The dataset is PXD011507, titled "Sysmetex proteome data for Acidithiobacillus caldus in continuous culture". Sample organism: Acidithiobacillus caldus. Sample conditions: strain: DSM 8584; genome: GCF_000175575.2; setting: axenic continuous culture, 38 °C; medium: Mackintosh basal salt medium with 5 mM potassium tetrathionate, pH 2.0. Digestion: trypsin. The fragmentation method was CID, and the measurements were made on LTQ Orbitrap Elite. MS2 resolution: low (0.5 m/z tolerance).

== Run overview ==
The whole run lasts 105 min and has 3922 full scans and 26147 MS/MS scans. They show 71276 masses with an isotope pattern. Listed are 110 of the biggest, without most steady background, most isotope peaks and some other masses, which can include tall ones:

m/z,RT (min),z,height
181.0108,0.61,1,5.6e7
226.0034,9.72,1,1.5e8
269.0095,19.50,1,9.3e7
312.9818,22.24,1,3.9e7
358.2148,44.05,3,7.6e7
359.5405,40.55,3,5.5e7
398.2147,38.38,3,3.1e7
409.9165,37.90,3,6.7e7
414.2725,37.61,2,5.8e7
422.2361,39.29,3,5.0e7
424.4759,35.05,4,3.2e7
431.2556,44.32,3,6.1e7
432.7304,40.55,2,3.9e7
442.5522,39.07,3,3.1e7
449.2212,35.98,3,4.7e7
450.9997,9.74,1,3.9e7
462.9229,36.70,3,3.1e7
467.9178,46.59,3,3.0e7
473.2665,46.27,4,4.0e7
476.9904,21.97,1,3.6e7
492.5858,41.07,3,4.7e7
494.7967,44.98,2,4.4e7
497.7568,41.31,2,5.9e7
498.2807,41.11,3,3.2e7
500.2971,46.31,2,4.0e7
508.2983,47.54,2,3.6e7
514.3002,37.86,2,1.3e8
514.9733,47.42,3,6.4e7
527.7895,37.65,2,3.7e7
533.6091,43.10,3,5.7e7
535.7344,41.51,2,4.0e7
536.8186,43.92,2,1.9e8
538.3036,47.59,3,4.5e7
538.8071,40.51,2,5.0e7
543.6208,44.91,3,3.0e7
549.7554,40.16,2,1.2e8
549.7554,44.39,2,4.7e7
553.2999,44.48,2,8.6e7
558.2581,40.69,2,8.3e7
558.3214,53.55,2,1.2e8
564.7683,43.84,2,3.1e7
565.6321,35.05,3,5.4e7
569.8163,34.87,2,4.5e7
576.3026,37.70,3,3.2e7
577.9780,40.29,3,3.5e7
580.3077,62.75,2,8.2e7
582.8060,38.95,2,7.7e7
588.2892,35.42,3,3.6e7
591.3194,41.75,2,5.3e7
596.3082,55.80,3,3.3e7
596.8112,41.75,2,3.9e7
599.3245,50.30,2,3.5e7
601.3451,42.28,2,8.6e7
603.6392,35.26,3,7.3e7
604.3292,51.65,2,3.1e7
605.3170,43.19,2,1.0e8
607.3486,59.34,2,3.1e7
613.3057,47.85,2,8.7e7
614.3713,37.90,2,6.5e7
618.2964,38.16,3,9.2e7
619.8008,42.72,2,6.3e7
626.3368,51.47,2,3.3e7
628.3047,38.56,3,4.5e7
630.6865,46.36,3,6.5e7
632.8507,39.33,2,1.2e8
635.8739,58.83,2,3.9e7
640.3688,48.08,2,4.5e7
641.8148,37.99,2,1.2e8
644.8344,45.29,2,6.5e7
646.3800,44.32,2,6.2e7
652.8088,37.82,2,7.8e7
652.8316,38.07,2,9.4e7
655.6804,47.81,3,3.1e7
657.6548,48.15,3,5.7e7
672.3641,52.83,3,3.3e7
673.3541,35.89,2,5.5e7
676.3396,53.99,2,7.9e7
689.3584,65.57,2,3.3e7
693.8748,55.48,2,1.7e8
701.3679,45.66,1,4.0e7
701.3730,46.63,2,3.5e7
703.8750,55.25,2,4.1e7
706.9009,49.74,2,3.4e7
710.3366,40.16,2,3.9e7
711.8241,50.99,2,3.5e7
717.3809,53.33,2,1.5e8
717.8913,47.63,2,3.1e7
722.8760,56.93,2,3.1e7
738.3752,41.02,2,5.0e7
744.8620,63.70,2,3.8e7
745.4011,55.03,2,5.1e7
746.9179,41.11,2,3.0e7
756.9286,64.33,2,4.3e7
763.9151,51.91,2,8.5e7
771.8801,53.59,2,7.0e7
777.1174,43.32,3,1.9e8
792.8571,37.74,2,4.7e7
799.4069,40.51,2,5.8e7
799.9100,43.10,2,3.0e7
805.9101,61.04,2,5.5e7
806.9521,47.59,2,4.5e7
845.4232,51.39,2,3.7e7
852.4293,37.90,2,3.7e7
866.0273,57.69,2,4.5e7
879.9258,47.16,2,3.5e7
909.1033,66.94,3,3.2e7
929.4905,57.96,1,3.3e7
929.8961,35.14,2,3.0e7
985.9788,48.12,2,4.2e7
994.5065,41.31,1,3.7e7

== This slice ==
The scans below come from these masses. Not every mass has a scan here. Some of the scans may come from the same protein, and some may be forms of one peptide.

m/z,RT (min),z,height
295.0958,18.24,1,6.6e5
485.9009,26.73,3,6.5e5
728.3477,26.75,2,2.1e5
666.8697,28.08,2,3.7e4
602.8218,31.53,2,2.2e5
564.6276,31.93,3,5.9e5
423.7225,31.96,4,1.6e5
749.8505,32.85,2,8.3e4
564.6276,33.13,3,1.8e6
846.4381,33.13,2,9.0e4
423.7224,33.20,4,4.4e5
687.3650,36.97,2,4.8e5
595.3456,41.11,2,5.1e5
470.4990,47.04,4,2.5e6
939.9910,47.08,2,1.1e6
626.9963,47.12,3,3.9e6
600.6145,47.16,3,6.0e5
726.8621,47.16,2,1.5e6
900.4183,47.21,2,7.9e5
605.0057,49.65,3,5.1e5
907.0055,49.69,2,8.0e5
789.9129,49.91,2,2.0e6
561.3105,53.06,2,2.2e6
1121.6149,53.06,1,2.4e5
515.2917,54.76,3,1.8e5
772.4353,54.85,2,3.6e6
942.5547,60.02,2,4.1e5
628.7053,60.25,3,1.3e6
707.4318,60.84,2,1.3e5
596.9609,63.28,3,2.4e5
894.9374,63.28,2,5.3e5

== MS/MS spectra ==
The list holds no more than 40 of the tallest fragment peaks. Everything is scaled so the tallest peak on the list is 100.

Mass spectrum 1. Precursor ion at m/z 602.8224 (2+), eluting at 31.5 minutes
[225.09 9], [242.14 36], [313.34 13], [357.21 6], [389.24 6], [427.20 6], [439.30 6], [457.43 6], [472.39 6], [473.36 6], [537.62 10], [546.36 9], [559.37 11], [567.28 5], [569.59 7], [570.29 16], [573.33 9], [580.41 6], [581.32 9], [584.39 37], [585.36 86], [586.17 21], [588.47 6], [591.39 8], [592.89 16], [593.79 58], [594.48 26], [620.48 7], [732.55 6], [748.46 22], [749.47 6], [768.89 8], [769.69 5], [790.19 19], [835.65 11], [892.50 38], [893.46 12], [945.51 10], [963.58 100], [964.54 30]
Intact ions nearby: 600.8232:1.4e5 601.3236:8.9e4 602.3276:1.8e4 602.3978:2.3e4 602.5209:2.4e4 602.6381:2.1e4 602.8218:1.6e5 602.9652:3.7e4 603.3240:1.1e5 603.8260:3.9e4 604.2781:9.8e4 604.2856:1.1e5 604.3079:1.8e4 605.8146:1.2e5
Interpreted peaks:
b2-NH3	225.09
b2	242.14
b3	313.34
y4	389.24
b5-H2O	439.30
b5	457.43
y10-H2O²⁺	473.36
y11²⁺	546.36
y6-H2O	567.28
y6	585.36
y6 13C	586.17
parent-H2O²⁺	593.79
b6	620.48
y7	748.46
y7 13C	749.47
y8	835.65
y9	892.50
y9 13C	893.46
y10-H2O	945.51
y10	963.58
y10 13C	964.54
Rank 1: LQAGSYPVQGGK, 99%

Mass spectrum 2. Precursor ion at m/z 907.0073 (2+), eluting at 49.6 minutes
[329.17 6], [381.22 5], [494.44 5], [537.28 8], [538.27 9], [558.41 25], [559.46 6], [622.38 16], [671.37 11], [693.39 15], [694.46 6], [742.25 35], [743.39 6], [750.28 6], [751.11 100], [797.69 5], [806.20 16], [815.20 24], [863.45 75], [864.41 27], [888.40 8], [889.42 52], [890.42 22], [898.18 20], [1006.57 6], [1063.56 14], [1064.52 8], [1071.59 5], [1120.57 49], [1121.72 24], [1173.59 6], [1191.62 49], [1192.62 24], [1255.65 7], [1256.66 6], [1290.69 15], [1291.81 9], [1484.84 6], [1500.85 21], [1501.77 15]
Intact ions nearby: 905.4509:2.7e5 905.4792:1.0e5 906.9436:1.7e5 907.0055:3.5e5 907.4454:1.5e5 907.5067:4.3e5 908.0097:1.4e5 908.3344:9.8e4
Interpreted peaks:
y3	329.17
y5	558.41
y5 13C	559.46
b6	622.38
y6	671.37
b7	693.39
b7 13C	694.46
y7 or y15-H2O²⁺	742.25
y15²⁺	751.11
y16-H2O²⁺	806.20
y16²⁺	815.20
y8-NH3	888.40
parent-H2O²⁺	898.18
y9	1006.57
y10	1063.56
y10 13C	1064.52
b11	1071.59
y11	1120.57
y11 13C	1121.72
y12-H2O	1173.59
y12	1191.62
y12 13C	1192.62
b13	1255.65
b13 13C	1256.66
y13	1290.69
y13 13C	1291.81
b15	1484.84
y15	1500.85
y15 13C	1501.77
Rank 1: IAQPIVAGGTYAITQGPR, 99%

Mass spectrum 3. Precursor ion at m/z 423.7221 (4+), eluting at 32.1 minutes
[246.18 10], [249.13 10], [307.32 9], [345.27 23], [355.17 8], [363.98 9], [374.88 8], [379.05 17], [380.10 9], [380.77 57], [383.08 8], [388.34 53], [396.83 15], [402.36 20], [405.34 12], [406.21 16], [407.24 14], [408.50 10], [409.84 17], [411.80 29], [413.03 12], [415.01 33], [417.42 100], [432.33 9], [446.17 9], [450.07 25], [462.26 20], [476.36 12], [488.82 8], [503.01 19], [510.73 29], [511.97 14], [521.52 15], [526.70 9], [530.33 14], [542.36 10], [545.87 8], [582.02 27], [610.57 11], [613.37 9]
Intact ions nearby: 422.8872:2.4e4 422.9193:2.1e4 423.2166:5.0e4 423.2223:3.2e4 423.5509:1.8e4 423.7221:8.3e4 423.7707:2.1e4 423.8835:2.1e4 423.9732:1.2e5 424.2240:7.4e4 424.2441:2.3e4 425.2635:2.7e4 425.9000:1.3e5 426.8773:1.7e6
Interpreted peaks:
b3	246.18
y3	345.27
b8²⁺	396.83
b10²⁺	488.82
y5	530.33
b11²⁺	582.02
b12²⁺	610.57
Rank 1: TSGGRHPVSPWGQPTK, 98%

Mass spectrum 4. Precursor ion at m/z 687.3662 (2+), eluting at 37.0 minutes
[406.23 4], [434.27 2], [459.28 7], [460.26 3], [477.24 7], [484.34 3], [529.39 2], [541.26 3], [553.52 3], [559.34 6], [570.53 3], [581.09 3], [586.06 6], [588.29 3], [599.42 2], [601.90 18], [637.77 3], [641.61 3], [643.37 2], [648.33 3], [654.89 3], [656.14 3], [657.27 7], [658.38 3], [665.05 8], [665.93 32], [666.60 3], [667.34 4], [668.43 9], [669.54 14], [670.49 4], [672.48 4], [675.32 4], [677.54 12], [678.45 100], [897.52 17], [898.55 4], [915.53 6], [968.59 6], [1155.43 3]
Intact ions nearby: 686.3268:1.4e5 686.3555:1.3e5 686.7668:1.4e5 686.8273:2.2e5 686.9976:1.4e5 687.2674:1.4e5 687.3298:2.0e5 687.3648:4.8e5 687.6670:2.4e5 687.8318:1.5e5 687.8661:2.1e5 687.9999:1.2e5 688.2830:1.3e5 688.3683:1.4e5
Interpreted peaks:
b4	406.23
b5	477.24
y10²⁺	553.52
y5	588.29
y11²⁺	601.90
parent-H2O²⁺	678.45
y8	897.52
y8 13C	898.55
b9	915.53
y9	968.59
Rank 1: (carb)-GAPHAPLVEPQSK, 85%

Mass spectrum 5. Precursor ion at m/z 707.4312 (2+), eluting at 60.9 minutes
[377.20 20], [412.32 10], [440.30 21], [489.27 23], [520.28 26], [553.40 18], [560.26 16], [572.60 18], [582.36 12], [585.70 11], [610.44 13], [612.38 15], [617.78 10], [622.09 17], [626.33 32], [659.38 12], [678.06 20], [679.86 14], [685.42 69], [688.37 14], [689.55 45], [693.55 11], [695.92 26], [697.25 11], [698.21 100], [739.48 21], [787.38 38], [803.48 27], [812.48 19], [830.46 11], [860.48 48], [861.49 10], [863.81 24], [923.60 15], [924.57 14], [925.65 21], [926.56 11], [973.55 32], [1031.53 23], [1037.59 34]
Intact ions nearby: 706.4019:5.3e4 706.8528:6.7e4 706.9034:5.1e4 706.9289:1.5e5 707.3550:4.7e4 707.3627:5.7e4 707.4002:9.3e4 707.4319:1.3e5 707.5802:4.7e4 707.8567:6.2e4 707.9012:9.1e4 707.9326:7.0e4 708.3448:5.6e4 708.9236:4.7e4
Interpreted peaks:
a5	412.32
b5	440.30
y4	489.27
b6	553.40
y12²⁺	572.60
a7	582.36
b7	610.44
y13²⁺	622.09
y6	659.38
parent-H2O²⁺	698.21
y8	803.48
y9	860.48
y9 13C	861.49
y10	973.55
Rank 1: GIVGIIGGSGLTQLK via the M+1 peak, 99%

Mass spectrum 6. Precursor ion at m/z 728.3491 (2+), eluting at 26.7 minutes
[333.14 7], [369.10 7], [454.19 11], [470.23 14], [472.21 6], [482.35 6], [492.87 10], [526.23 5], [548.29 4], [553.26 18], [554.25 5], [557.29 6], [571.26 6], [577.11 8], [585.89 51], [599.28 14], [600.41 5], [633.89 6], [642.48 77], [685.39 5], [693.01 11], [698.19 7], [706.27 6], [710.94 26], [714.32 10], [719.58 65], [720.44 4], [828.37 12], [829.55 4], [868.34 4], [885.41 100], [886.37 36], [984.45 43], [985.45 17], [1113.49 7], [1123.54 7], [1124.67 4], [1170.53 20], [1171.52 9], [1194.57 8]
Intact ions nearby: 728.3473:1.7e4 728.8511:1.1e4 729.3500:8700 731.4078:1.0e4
Interpreted peaks:
y3	333.14
b5-H2O	454.19
y4	470.23
b5	472.21
y9²⁺	492.87
y10-H2O²⁺	548.29
b6-H2O	553.26
y10²⁺	557.29
b6	571.26
y11²⁺	585.89
y5	599.28
y12²⁺	642.48
y13²⁺	693.01
y6	714.32
parent-H2O²⁺	719.58
y7	828.37
y7 13C	829.55
y8-NH3	868.34
y8	885.41
y8 13C	886.37
y9	984.45
y9 13C	985.45
y10	1113.49
b11	1123.54
b11 13C	1124.67
y11	1170.53
y11 13C	1171.52
b12	1194.57
Rank 1: ATIGEVGNDEHASR, 99%

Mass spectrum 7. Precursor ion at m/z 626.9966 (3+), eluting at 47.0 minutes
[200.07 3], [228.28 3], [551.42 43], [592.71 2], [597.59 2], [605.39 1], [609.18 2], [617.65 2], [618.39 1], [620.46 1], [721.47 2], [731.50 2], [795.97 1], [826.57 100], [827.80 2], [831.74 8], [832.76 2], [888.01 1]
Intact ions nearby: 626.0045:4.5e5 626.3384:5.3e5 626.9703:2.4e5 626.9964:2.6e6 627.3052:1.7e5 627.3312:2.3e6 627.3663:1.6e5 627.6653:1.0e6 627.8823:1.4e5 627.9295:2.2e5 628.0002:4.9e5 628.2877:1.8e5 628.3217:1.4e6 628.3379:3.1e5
Interpreted peaks:
a2	200.07
b2	228.28
y15³⁺	551.42
y13²⁺	721.47
y15²⁺	826.57
Rank 1: NIPIGSMVHNVEMRPGK, 60%

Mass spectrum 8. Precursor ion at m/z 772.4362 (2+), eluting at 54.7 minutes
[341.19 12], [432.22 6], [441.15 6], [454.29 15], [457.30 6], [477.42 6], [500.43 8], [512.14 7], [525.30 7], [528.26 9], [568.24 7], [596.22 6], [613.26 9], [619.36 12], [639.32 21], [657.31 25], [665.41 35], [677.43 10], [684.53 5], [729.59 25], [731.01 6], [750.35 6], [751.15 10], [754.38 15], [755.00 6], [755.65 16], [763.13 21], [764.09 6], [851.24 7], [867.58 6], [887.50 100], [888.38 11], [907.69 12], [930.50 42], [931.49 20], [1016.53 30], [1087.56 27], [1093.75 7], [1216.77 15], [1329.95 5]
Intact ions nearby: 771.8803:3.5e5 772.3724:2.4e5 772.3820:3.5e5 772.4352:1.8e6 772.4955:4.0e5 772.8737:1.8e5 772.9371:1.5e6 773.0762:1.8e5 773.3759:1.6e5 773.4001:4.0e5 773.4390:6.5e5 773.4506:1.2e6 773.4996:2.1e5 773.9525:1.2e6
Interpreted peaks:
b4	457.30
y4	477.42
b5	528.26
b6-H2O	639.32
b6	657.31
y12²⁺	665.41
y6	677.43
b7	754.38
b8	867.58
y8	887.50
y8 13C	888.38
y9	1016.53
y10	1087.56
y11	1216.77
Rank 1: TLLEAEPLSLTTQK, 99%

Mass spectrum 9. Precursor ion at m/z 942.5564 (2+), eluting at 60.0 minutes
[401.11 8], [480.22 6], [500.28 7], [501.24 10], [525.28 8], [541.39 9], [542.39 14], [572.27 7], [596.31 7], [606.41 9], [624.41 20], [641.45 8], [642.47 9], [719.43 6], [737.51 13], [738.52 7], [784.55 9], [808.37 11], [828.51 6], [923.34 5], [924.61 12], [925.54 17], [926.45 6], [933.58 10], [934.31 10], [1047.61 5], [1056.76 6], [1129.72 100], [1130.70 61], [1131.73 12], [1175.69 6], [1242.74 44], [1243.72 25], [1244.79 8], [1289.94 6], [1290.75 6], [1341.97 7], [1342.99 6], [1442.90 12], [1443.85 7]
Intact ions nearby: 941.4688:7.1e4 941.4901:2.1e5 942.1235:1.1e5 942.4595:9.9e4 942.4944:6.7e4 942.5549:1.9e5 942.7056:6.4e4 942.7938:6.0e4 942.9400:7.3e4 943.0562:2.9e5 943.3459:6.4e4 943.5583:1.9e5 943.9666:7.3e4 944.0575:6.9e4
Interpreted peaks:
b6-H2O	525.28
b7-H2O or y6-NH3	624.41
y6	641.45
b7	642.47
b8-H2O	737.51
y15²⁺	808.37
parent-H2O²⁺	933.58
y10	1129.72
y10 13C	1130.70
y11	1242.74
y12	1341.97
y12 13C	1342.99
y13	1442.90
y13 13C	1443.85
Rank 1: VGITATVIPEYVGLARPK, 90%

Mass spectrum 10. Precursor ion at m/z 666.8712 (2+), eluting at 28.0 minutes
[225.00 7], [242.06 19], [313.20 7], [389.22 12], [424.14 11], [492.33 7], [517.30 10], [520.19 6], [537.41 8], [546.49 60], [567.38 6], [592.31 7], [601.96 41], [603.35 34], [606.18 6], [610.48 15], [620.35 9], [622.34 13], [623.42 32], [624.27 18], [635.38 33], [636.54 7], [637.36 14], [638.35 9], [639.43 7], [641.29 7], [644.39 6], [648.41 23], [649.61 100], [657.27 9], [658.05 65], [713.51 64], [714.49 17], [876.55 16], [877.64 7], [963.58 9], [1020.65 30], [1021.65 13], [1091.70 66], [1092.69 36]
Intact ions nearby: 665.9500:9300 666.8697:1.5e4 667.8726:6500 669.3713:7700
Against scan 1, the neutral mass is about 128.10 Da heavier. Shared peaks include scan 1's b2, b3 and b6. Shifted by that mass: that scan's y4 to 517.30 (y5 here), y6 to 713.51 (y7 here), y7 to 876.55 (y8 here), y8 to 963.58 (y9 here), y9 to 1020.65 (y10 here).
Interpreted peaks:
b2-NH3	225.00
b2	242.06
b3	313.20
y4	389.22
y5	517.30
y11-H2O²⁺	537.41
y11²⁺	546.49
a6	592.31
b6-NH3	603.35
y12²⁺	610.48
b6	620.35
parent-H2O²⁺	658.05
y7	713.51
y7 13C	714.49
y8	876.55
y8 13C	877.64
y9	963.58
y10	1020.65
y10 13C	1021.65
y11	1091.70
y11 13C	1092.69
Rank 1: LQAGSYPVQGGKK, 99%

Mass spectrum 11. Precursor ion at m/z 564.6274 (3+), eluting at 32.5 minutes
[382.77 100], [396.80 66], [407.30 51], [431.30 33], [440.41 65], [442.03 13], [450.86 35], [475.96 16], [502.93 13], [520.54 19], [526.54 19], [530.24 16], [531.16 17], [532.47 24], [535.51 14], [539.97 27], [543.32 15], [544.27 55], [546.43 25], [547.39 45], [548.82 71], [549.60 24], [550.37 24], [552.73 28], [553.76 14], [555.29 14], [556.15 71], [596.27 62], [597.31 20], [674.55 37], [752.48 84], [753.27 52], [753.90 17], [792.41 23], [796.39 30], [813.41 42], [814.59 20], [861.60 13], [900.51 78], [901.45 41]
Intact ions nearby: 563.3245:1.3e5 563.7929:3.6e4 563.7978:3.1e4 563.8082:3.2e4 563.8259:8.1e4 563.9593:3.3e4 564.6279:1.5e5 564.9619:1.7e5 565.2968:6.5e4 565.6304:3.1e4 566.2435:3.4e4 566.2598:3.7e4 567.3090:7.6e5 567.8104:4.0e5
Interpreted peaks:
b8²⁺	396.80
y7²⁺ or b12³⁺	407.30
b9²⁺	440.41
y8²⁺	450.86
y5	530.24
y15³⁺	531.16
y10-H2O²⁺	539.97
y10²⁺	548.82
b6	596.27
b6 13C	597.31
b13²⁺	674.55
y14²⁺	752.48
b8	792.41
y7	813.41
y7 13C	814.59
y8	900.51
y8 13C	901.45
Rank 1: TSGGRHPVSPWGQPTK, 90%

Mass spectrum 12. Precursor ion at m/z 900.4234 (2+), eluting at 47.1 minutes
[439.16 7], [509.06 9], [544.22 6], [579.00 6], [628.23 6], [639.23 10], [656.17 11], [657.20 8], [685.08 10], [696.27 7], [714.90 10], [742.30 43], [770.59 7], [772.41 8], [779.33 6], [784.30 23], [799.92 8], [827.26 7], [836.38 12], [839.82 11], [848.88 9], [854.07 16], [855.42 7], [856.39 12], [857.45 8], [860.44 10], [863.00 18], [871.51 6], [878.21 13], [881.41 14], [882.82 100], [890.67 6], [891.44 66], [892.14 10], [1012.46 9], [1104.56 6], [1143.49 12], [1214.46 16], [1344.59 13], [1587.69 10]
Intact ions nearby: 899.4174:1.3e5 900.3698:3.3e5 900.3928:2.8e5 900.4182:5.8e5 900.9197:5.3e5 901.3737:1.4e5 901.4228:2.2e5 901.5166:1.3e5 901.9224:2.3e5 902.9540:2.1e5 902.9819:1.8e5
Interpreted peaks:
y4-NH3	439.16
y6	628.23
b6-H2O	639.23
y13²⁺	714.90
y14²⁺	779.33
y7	784.30
y15²⁺	836.38
b15²⁺	863.00
y8-H2O	881.41
parent-H2O²⁺	891.44
parent-NH3²⁺	892.14
y9	1012.46
y10	1143.49
y11	1214.46
b12	1344.59
b14	1587.69
Rank 1: EIETLAMLDRGDENHG, 99%

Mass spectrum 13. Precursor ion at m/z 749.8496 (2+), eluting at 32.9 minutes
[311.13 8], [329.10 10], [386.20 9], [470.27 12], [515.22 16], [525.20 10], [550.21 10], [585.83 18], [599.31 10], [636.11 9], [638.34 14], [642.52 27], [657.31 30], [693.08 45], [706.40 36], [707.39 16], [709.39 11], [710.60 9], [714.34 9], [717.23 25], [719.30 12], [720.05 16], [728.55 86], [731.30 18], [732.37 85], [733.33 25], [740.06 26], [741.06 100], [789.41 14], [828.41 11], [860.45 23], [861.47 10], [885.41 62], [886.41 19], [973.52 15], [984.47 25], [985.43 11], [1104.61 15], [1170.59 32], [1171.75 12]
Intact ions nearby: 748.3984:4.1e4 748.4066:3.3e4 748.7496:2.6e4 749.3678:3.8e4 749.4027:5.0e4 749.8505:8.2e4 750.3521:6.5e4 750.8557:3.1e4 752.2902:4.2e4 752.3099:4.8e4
Against scan 6, the neutral mass is about 43.00 Da heavier. Shared peaks include that scan's y6, y7, y8, y9, y11, y11²⁺, y12²⁺ and y13²⁺. Shifted by that mass: scan 6's b5 to 515.22.
Interpreted peaks:
b3-H2O	311.13
b3	329.10
b4	386.20
y4	470.27
b5	515.22
y11²⁺	585.83
y5	599.31
y12²⁺	642.52
y13²⁺	693.08
y6	714.34
parent-H2O²⁺	741.06
y7	828.41
y8	885.41
y8 13C	886.41
y9	984.47
y9 13C	985.43
y11	1170.59
y11 13C	1171.75
Rank 1: (carb)-ATIGEVGNDEHASR, 85%

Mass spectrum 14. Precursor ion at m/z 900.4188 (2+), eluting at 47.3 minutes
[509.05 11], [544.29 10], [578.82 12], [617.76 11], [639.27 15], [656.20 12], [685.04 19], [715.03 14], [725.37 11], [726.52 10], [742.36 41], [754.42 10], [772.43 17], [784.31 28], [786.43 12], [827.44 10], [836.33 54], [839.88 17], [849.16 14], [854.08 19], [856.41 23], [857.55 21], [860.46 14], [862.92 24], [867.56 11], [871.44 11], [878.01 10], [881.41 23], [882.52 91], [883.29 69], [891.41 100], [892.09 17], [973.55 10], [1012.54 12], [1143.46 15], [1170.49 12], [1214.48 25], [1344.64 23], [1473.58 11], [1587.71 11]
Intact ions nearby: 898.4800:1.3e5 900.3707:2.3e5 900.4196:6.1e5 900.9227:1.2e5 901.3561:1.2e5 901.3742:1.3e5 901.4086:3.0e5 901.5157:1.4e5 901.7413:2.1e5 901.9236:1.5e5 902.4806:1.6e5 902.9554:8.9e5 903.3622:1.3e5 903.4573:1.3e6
The same precursor as scan 12 and at about the same time. Shared peaks include that scan's b14, b15²⁺, y7, y9, y10, y11, y13²⁺ and y15²⁺.
Interpreted peaks:
b6-H2O	639.27
y13²⁺	715.03
y7	784.31
y15²⁺	836.33
b15²⁺	862.92
y8-H2O	881.41
parent-H2O²⁺	891.41
y9	1012.54
y10	1143.46
y11	1214.48
b12	1344.64
b13	1473.58
b14	1587.71
Rank 1: EIETLAMLDRGDENHG, 99%

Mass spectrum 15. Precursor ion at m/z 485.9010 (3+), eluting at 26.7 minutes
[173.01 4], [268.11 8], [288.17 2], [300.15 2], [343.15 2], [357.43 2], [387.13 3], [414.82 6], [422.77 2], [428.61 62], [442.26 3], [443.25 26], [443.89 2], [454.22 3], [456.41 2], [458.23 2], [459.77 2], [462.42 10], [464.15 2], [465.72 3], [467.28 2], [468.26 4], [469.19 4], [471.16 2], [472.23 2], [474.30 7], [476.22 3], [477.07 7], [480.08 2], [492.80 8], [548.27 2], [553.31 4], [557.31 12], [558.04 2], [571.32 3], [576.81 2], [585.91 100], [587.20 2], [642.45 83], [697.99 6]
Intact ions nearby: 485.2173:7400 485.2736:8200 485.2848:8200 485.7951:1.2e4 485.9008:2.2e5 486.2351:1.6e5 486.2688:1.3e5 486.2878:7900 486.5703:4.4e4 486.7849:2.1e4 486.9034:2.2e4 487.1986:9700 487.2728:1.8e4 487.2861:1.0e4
The same neutral mass as scan 6, in a different charge state and at about the same time. Shared peaks include scan 6's b5, b6, y9²⁺, y10²⁺, y11²⁺ and y12²⁺.
Interpreted peaks:
b2	173.01
b3-H2O	268.11
b4	343.15
y7²⁺	414.82
y12³⁺	428.61
y8²⁺	443.25
b5-H2O	454.22
y13³⁺	462.42
b5	472.23
y9²⁺	492.80
y10²⁺	557.31
b6	571.32
y11²⁺	585.91
y12²⁺	642.45
Rank 1: ATIGEVGNDEHASR, 99%

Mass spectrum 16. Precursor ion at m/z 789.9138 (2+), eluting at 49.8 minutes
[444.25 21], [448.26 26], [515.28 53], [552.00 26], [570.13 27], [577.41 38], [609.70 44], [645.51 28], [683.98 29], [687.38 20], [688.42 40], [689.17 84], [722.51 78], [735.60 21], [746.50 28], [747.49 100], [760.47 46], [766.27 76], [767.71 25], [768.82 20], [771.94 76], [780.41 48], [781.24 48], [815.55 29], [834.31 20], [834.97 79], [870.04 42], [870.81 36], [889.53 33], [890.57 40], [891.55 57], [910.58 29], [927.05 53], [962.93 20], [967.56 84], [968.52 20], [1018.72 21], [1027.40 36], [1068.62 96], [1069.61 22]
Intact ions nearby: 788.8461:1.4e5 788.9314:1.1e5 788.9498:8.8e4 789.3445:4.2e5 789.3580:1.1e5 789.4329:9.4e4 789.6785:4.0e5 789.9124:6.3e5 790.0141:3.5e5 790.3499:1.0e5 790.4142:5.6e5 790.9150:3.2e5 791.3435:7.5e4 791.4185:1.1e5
Interpreted peaks:
y4	448.26
y5	577.41
y13²⁺	683.98
y7	747.49
parent-H2O²⁺	781.24
b8-NH3	815.55
b9	889.53
y8	910.58
y9	967.56
y9 13C	968.52
y10	1068.62
y10 13C	1069.61
Rank 1: VLANLTGYGLEGESR, 99%

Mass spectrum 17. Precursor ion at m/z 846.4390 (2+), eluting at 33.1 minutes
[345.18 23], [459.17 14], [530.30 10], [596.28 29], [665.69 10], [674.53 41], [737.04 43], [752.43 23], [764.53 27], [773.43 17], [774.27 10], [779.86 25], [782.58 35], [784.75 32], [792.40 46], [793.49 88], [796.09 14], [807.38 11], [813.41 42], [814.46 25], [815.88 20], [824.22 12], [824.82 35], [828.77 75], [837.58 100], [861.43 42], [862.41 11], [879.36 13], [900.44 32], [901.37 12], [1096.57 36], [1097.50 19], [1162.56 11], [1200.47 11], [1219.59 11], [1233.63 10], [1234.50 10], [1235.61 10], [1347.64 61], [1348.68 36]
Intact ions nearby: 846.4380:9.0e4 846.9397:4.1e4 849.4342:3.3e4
The same neutral mass as scan 11, at another charge. Shared peaks include that scan's b6, b8, b13²⁺, y5, y7, y8 and y14²⁺.
Interpreted peaks:
y3	345.18
b5	459.17
y5	530.30
b6	596.28
b13²⁺	674.53
y14²⁺	752.43
b15²⁺	773.43
b8	792.40
y15²⁺	796.09
y7	813.41
y7 13C	814.46
parent-H2O²⁺	837.58
b9-H2O	861.43
b9	879.36
y8	900.44
y8 13C	901.37
y10	1096.57
y10 13C	1097.50
b11	1162.56
b12	1219.59
y11	1233.63
y11 13C	1234.50
b13	1347.64
b13 13C	1348.68
Rank 1: TSGGRHPVSPWGQPTK, 99%

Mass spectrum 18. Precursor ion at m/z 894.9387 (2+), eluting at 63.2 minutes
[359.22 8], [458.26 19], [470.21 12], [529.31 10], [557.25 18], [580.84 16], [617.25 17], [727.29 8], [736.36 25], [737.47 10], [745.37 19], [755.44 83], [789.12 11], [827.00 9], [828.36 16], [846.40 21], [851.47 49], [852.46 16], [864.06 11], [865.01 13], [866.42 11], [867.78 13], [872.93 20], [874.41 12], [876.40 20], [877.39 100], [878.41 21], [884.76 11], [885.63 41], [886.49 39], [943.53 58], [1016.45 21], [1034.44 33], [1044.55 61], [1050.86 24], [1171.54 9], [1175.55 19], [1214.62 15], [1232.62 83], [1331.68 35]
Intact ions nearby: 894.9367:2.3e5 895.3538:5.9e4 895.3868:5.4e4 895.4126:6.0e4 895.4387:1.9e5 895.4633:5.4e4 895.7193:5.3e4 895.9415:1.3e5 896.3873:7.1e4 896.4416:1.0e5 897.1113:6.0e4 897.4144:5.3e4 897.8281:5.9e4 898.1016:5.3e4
Interpreted peaks:
y3	359.22
b5 or y4	458.26
y5	529.31
b6	557.25
b8-H2O	727.29
b8	745.37
y7	755.44
b9-H2O	828.36
b9	846.40
parent-H2O²⁺	885.63
y9	943.53
b11-H2O	1016.45
b11	1034.44
y10	1044.55
y11	1175.55
y12-H2O	1214.62
y12	1232.62
y13	1331.68
Rank 1: DGGDIVGMTGMPEAVLAR, 99%

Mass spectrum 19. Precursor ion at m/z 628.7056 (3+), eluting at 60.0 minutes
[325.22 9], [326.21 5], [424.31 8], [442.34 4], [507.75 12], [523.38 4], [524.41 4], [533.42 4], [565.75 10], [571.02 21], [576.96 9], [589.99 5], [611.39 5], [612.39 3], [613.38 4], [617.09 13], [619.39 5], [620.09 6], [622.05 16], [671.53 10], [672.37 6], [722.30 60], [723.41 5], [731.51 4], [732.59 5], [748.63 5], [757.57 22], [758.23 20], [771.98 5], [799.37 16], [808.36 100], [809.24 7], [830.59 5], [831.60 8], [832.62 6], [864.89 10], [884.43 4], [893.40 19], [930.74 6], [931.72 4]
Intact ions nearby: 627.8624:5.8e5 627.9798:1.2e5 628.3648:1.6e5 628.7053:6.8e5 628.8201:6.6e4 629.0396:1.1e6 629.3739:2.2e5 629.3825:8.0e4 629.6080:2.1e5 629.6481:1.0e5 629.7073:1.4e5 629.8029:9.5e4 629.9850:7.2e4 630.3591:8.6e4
Interpreted peaks:
b5-H2O	424.31
b5	442.34
y9-H2O²⁺	507.75
y10²⁺	565.75
y16³⁺	576.96
y11²⁺	622.05
y12²⁺	671.53
y13²⁺	722.30
y14²⁺	757.57
y15²⁺	808.36
y16²⁺	864.89
y17²⁺	893.40
Rank 1: VGITATVIPEYVGLARPK, 90%

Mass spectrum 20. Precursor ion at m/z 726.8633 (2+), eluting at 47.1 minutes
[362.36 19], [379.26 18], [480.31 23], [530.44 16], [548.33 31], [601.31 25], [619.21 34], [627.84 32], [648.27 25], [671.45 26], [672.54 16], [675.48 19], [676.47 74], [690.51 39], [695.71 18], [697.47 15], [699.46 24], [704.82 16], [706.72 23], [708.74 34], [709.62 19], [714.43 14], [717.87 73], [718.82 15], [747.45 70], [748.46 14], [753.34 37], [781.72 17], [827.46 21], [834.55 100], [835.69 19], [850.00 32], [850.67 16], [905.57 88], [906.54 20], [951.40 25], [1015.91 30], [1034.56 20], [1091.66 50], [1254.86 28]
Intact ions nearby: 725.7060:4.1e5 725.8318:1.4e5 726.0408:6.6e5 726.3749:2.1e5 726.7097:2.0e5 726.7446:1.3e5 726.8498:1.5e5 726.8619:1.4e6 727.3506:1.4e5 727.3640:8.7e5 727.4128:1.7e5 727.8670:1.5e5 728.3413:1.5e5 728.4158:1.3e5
Interpreted peaks:
b3	362.36
y3	379.26
y4	480.31
b5-H2O	530.44
b5	548.33
b6-H2O	601.31
y12²⁺	627.84
y13²⁺	676.47
y6	690.51
parent-H2O²⁺	717.87
y7	747.45
y7 13C	748.46
y8	834.55
y8 13C	835.69
y9	905.57
y9 13C	906.54
y10	1034.56
y11	1091.66
Rank 1: TPYGEASGPLTFGR, 99%

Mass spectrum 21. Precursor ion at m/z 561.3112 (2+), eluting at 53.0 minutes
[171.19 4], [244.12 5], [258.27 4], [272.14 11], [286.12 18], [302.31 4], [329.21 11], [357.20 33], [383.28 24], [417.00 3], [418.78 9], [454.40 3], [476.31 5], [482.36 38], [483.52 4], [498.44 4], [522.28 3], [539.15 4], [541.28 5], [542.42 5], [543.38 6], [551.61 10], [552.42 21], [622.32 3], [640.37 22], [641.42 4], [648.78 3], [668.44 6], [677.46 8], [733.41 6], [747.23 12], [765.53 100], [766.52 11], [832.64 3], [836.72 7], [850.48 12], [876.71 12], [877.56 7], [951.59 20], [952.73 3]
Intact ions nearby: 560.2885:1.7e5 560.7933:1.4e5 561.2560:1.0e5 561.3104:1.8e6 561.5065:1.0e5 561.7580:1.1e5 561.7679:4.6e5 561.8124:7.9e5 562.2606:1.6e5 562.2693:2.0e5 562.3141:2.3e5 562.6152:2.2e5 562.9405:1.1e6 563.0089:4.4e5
Interpreted peaks:
b2	171.19
a3	258.27
y2	272.14
b3	286.12
a4	329.21
b4	357.20
y6²⁺	383.28
y7²⁺	418.78
b5	454.40
y8²⁺	476.31
y4	482.36
y4 13C	483.52
parent-H2O²⁺	552.42
b6-H2O	622.32
b6	640.37
b6 13C	641.42
y5	668.44
y6	765.53
y6 13C	766.52
b8	850.48
y8	951.59
y8 13C	952.73
Rank 1: AVDAPWPLPR, 99%

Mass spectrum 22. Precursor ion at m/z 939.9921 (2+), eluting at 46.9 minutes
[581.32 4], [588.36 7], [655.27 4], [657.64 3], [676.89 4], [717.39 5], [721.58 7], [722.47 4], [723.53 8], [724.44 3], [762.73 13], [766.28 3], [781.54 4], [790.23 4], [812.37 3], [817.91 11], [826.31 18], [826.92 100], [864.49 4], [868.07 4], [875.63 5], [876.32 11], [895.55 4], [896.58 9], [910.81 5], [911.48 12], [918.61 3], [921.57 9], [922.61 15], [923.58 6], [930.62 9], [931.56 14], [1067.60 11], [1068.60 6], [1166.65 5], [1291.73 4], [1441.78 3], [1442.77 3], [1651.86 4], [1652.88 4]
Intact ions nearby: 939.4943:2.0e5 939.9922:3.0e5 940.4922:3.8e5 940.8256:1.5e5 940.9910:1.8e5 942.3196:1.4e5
Interpreted peaks:
y5	588.36
y6	717.39
y13²⁺	721.58
b8	812.37
y15-H2O²⁺ or y15-NH3²⁺	817.91
y15²⁺	826.92
a9	921.57
y8	930.62
y9	1067.60
y9 13C	1068.60
y10	1166.65
b12	1291.73
y13	1441.78
y13 13C	1442.77
y15	1651.86
y15 13C	1652.88
Rank 1: NIPIGSMVHNVEMRPGK, 99%

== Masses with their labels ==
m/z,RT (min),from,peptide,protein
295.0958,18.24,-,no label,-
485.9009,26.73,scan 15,ATIGEVGNDEHASR,rplB
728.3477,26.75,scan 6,ATIGEVGNDEHASR,rplB
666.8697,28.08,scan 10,LQAGSYPVQGGKK,AAA domain-containing protein (A0A1E7YQ84)
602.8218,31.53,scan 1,LQAGSYPVQGGK,AAA domain-containing protein (A0A1E7YQ84)
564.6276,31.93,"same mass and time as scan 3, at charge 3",TSGGRHPVSPWGQPTK,rplB
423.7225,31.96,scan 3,TSGGRHPVSPWGQPTK,rplB
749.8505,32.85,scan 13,(carb)-ATIGEVGNDEHASR,rplB
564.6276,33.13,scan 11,TSGGRHPVSPWGQPTK,rplB
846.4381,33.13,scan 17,TSGGRHPVSPWGQPTK,rplB
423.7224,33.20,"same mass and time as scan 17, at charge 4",TSGGRHPVSPWGQPTK,rplB
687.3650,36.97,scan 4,(carb)-GAPHAPLVEPQSK,rplB
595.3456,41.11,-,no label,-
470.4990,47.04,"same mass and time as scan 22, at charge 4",NIPIGSMVHNVEMRPGK,rplB
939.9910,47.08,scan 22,NIPIGSMVHNVEMRPGK,rplB
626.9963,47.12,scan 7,NIPIGSMVHNVEMRPGK (uncertain),"rplB, if the peptide is right"
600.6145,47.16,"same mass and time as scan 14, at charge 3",EIETLAMLDRGDENHG,AAA domain-containing protein (A0A1E7YQ84)
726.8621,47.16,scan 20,TPYGEASGPLTFGR,Probable S-methyl-5'-thioinosine phosphorylase (A0A1E7YVE6)
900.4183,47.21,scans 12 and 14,EIETLAMLDRGDENHG,AAA domain-containing protein (A0A1E7YQ84)
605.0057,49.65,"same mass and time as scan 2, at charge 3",IAQPIVAGGTYAITQGPR,Probable S-methyl-5'-thioinosine phosphorylase (A0A1E7YVE6)
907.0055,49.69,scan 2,IAQPIVAGGTYAITQGPR,Probable S-methyl-5'-thioinosine phosphorylase (A0A1E7YVE6)
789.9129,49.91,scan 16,VLANLTGYGLEGESR,AAA domain-containing protein (A0A1E7YQ84)
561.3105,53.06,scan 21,AVDAPWPLPR,AAA domain-containing protein (A0A1E7YQ84)
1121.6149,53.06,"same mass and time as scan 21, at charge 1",AVDAPWPLPR,AAA domain-containing protein (A0A1E7YQ84)
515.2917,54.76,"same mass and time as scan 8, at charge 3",TLLEAEPLSLTTQK,AAA domain-containing protein (A0A1E7YQ84)
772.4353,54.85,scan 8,TLLEAEPLSLTTQK,AAA domain-containing protein (A0A1E7YQ84)
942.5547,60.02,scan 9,VGITATVIPEYVGLARPK,AAA domain-containing protein (A0A1E7YQ84)
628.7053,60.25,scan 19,VGITATVIPEYVGLARPK,AAA domain-containing protein (A0A1E7YQ84)
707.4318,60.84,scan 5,GIVGIIGGSGLTQLK via the M+1 peak,Probable S-methyl-5'-thioinosine phosphorylase (A0A1E7YVE6)
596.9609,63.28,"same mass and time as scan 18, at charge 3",DGGDIVGMTGMPEAVLAR,Probable S-methyl-5'-thioinosine phosphorylase (A0A1E7YVE6)
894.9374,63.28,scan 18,DGGDIVGMTGMPEAVLAR,Probable S-methyl-5'-thioinosine phosphorylase (A0A1E7YVE6)

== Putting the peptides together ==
- Scans 1, 8, 9, 10, 12, 14, 16, 19 and 21: 7 peptides of AAA domain-containing protein (BAE27_02320, A0A1E7YQ84). These scans cover residues 12-26, 34-46, 58-67, 289-306, 314-327 and 334-349 of its 349 residues.
- Scans 2, 5, 18 and 20: 4 peptides of Probable S-methyl-5'-thioinosine phosphorylase (BAE30_08330, A0A1E7YVE6). These scans cover residues 2-16, 28-41, 148-165 and 178-195 of its 279 residues.
- Scans 3, 4, 6, 11, 13, 15, 17 and 22: 4 peptides of Large ribosomal subunit protein uL2 (rplB, A0A1E7YR22). These scans cover residues 27-39, 134-150, 190-203 and 239-254 of its 274 residues. Scan 7 may belong here too.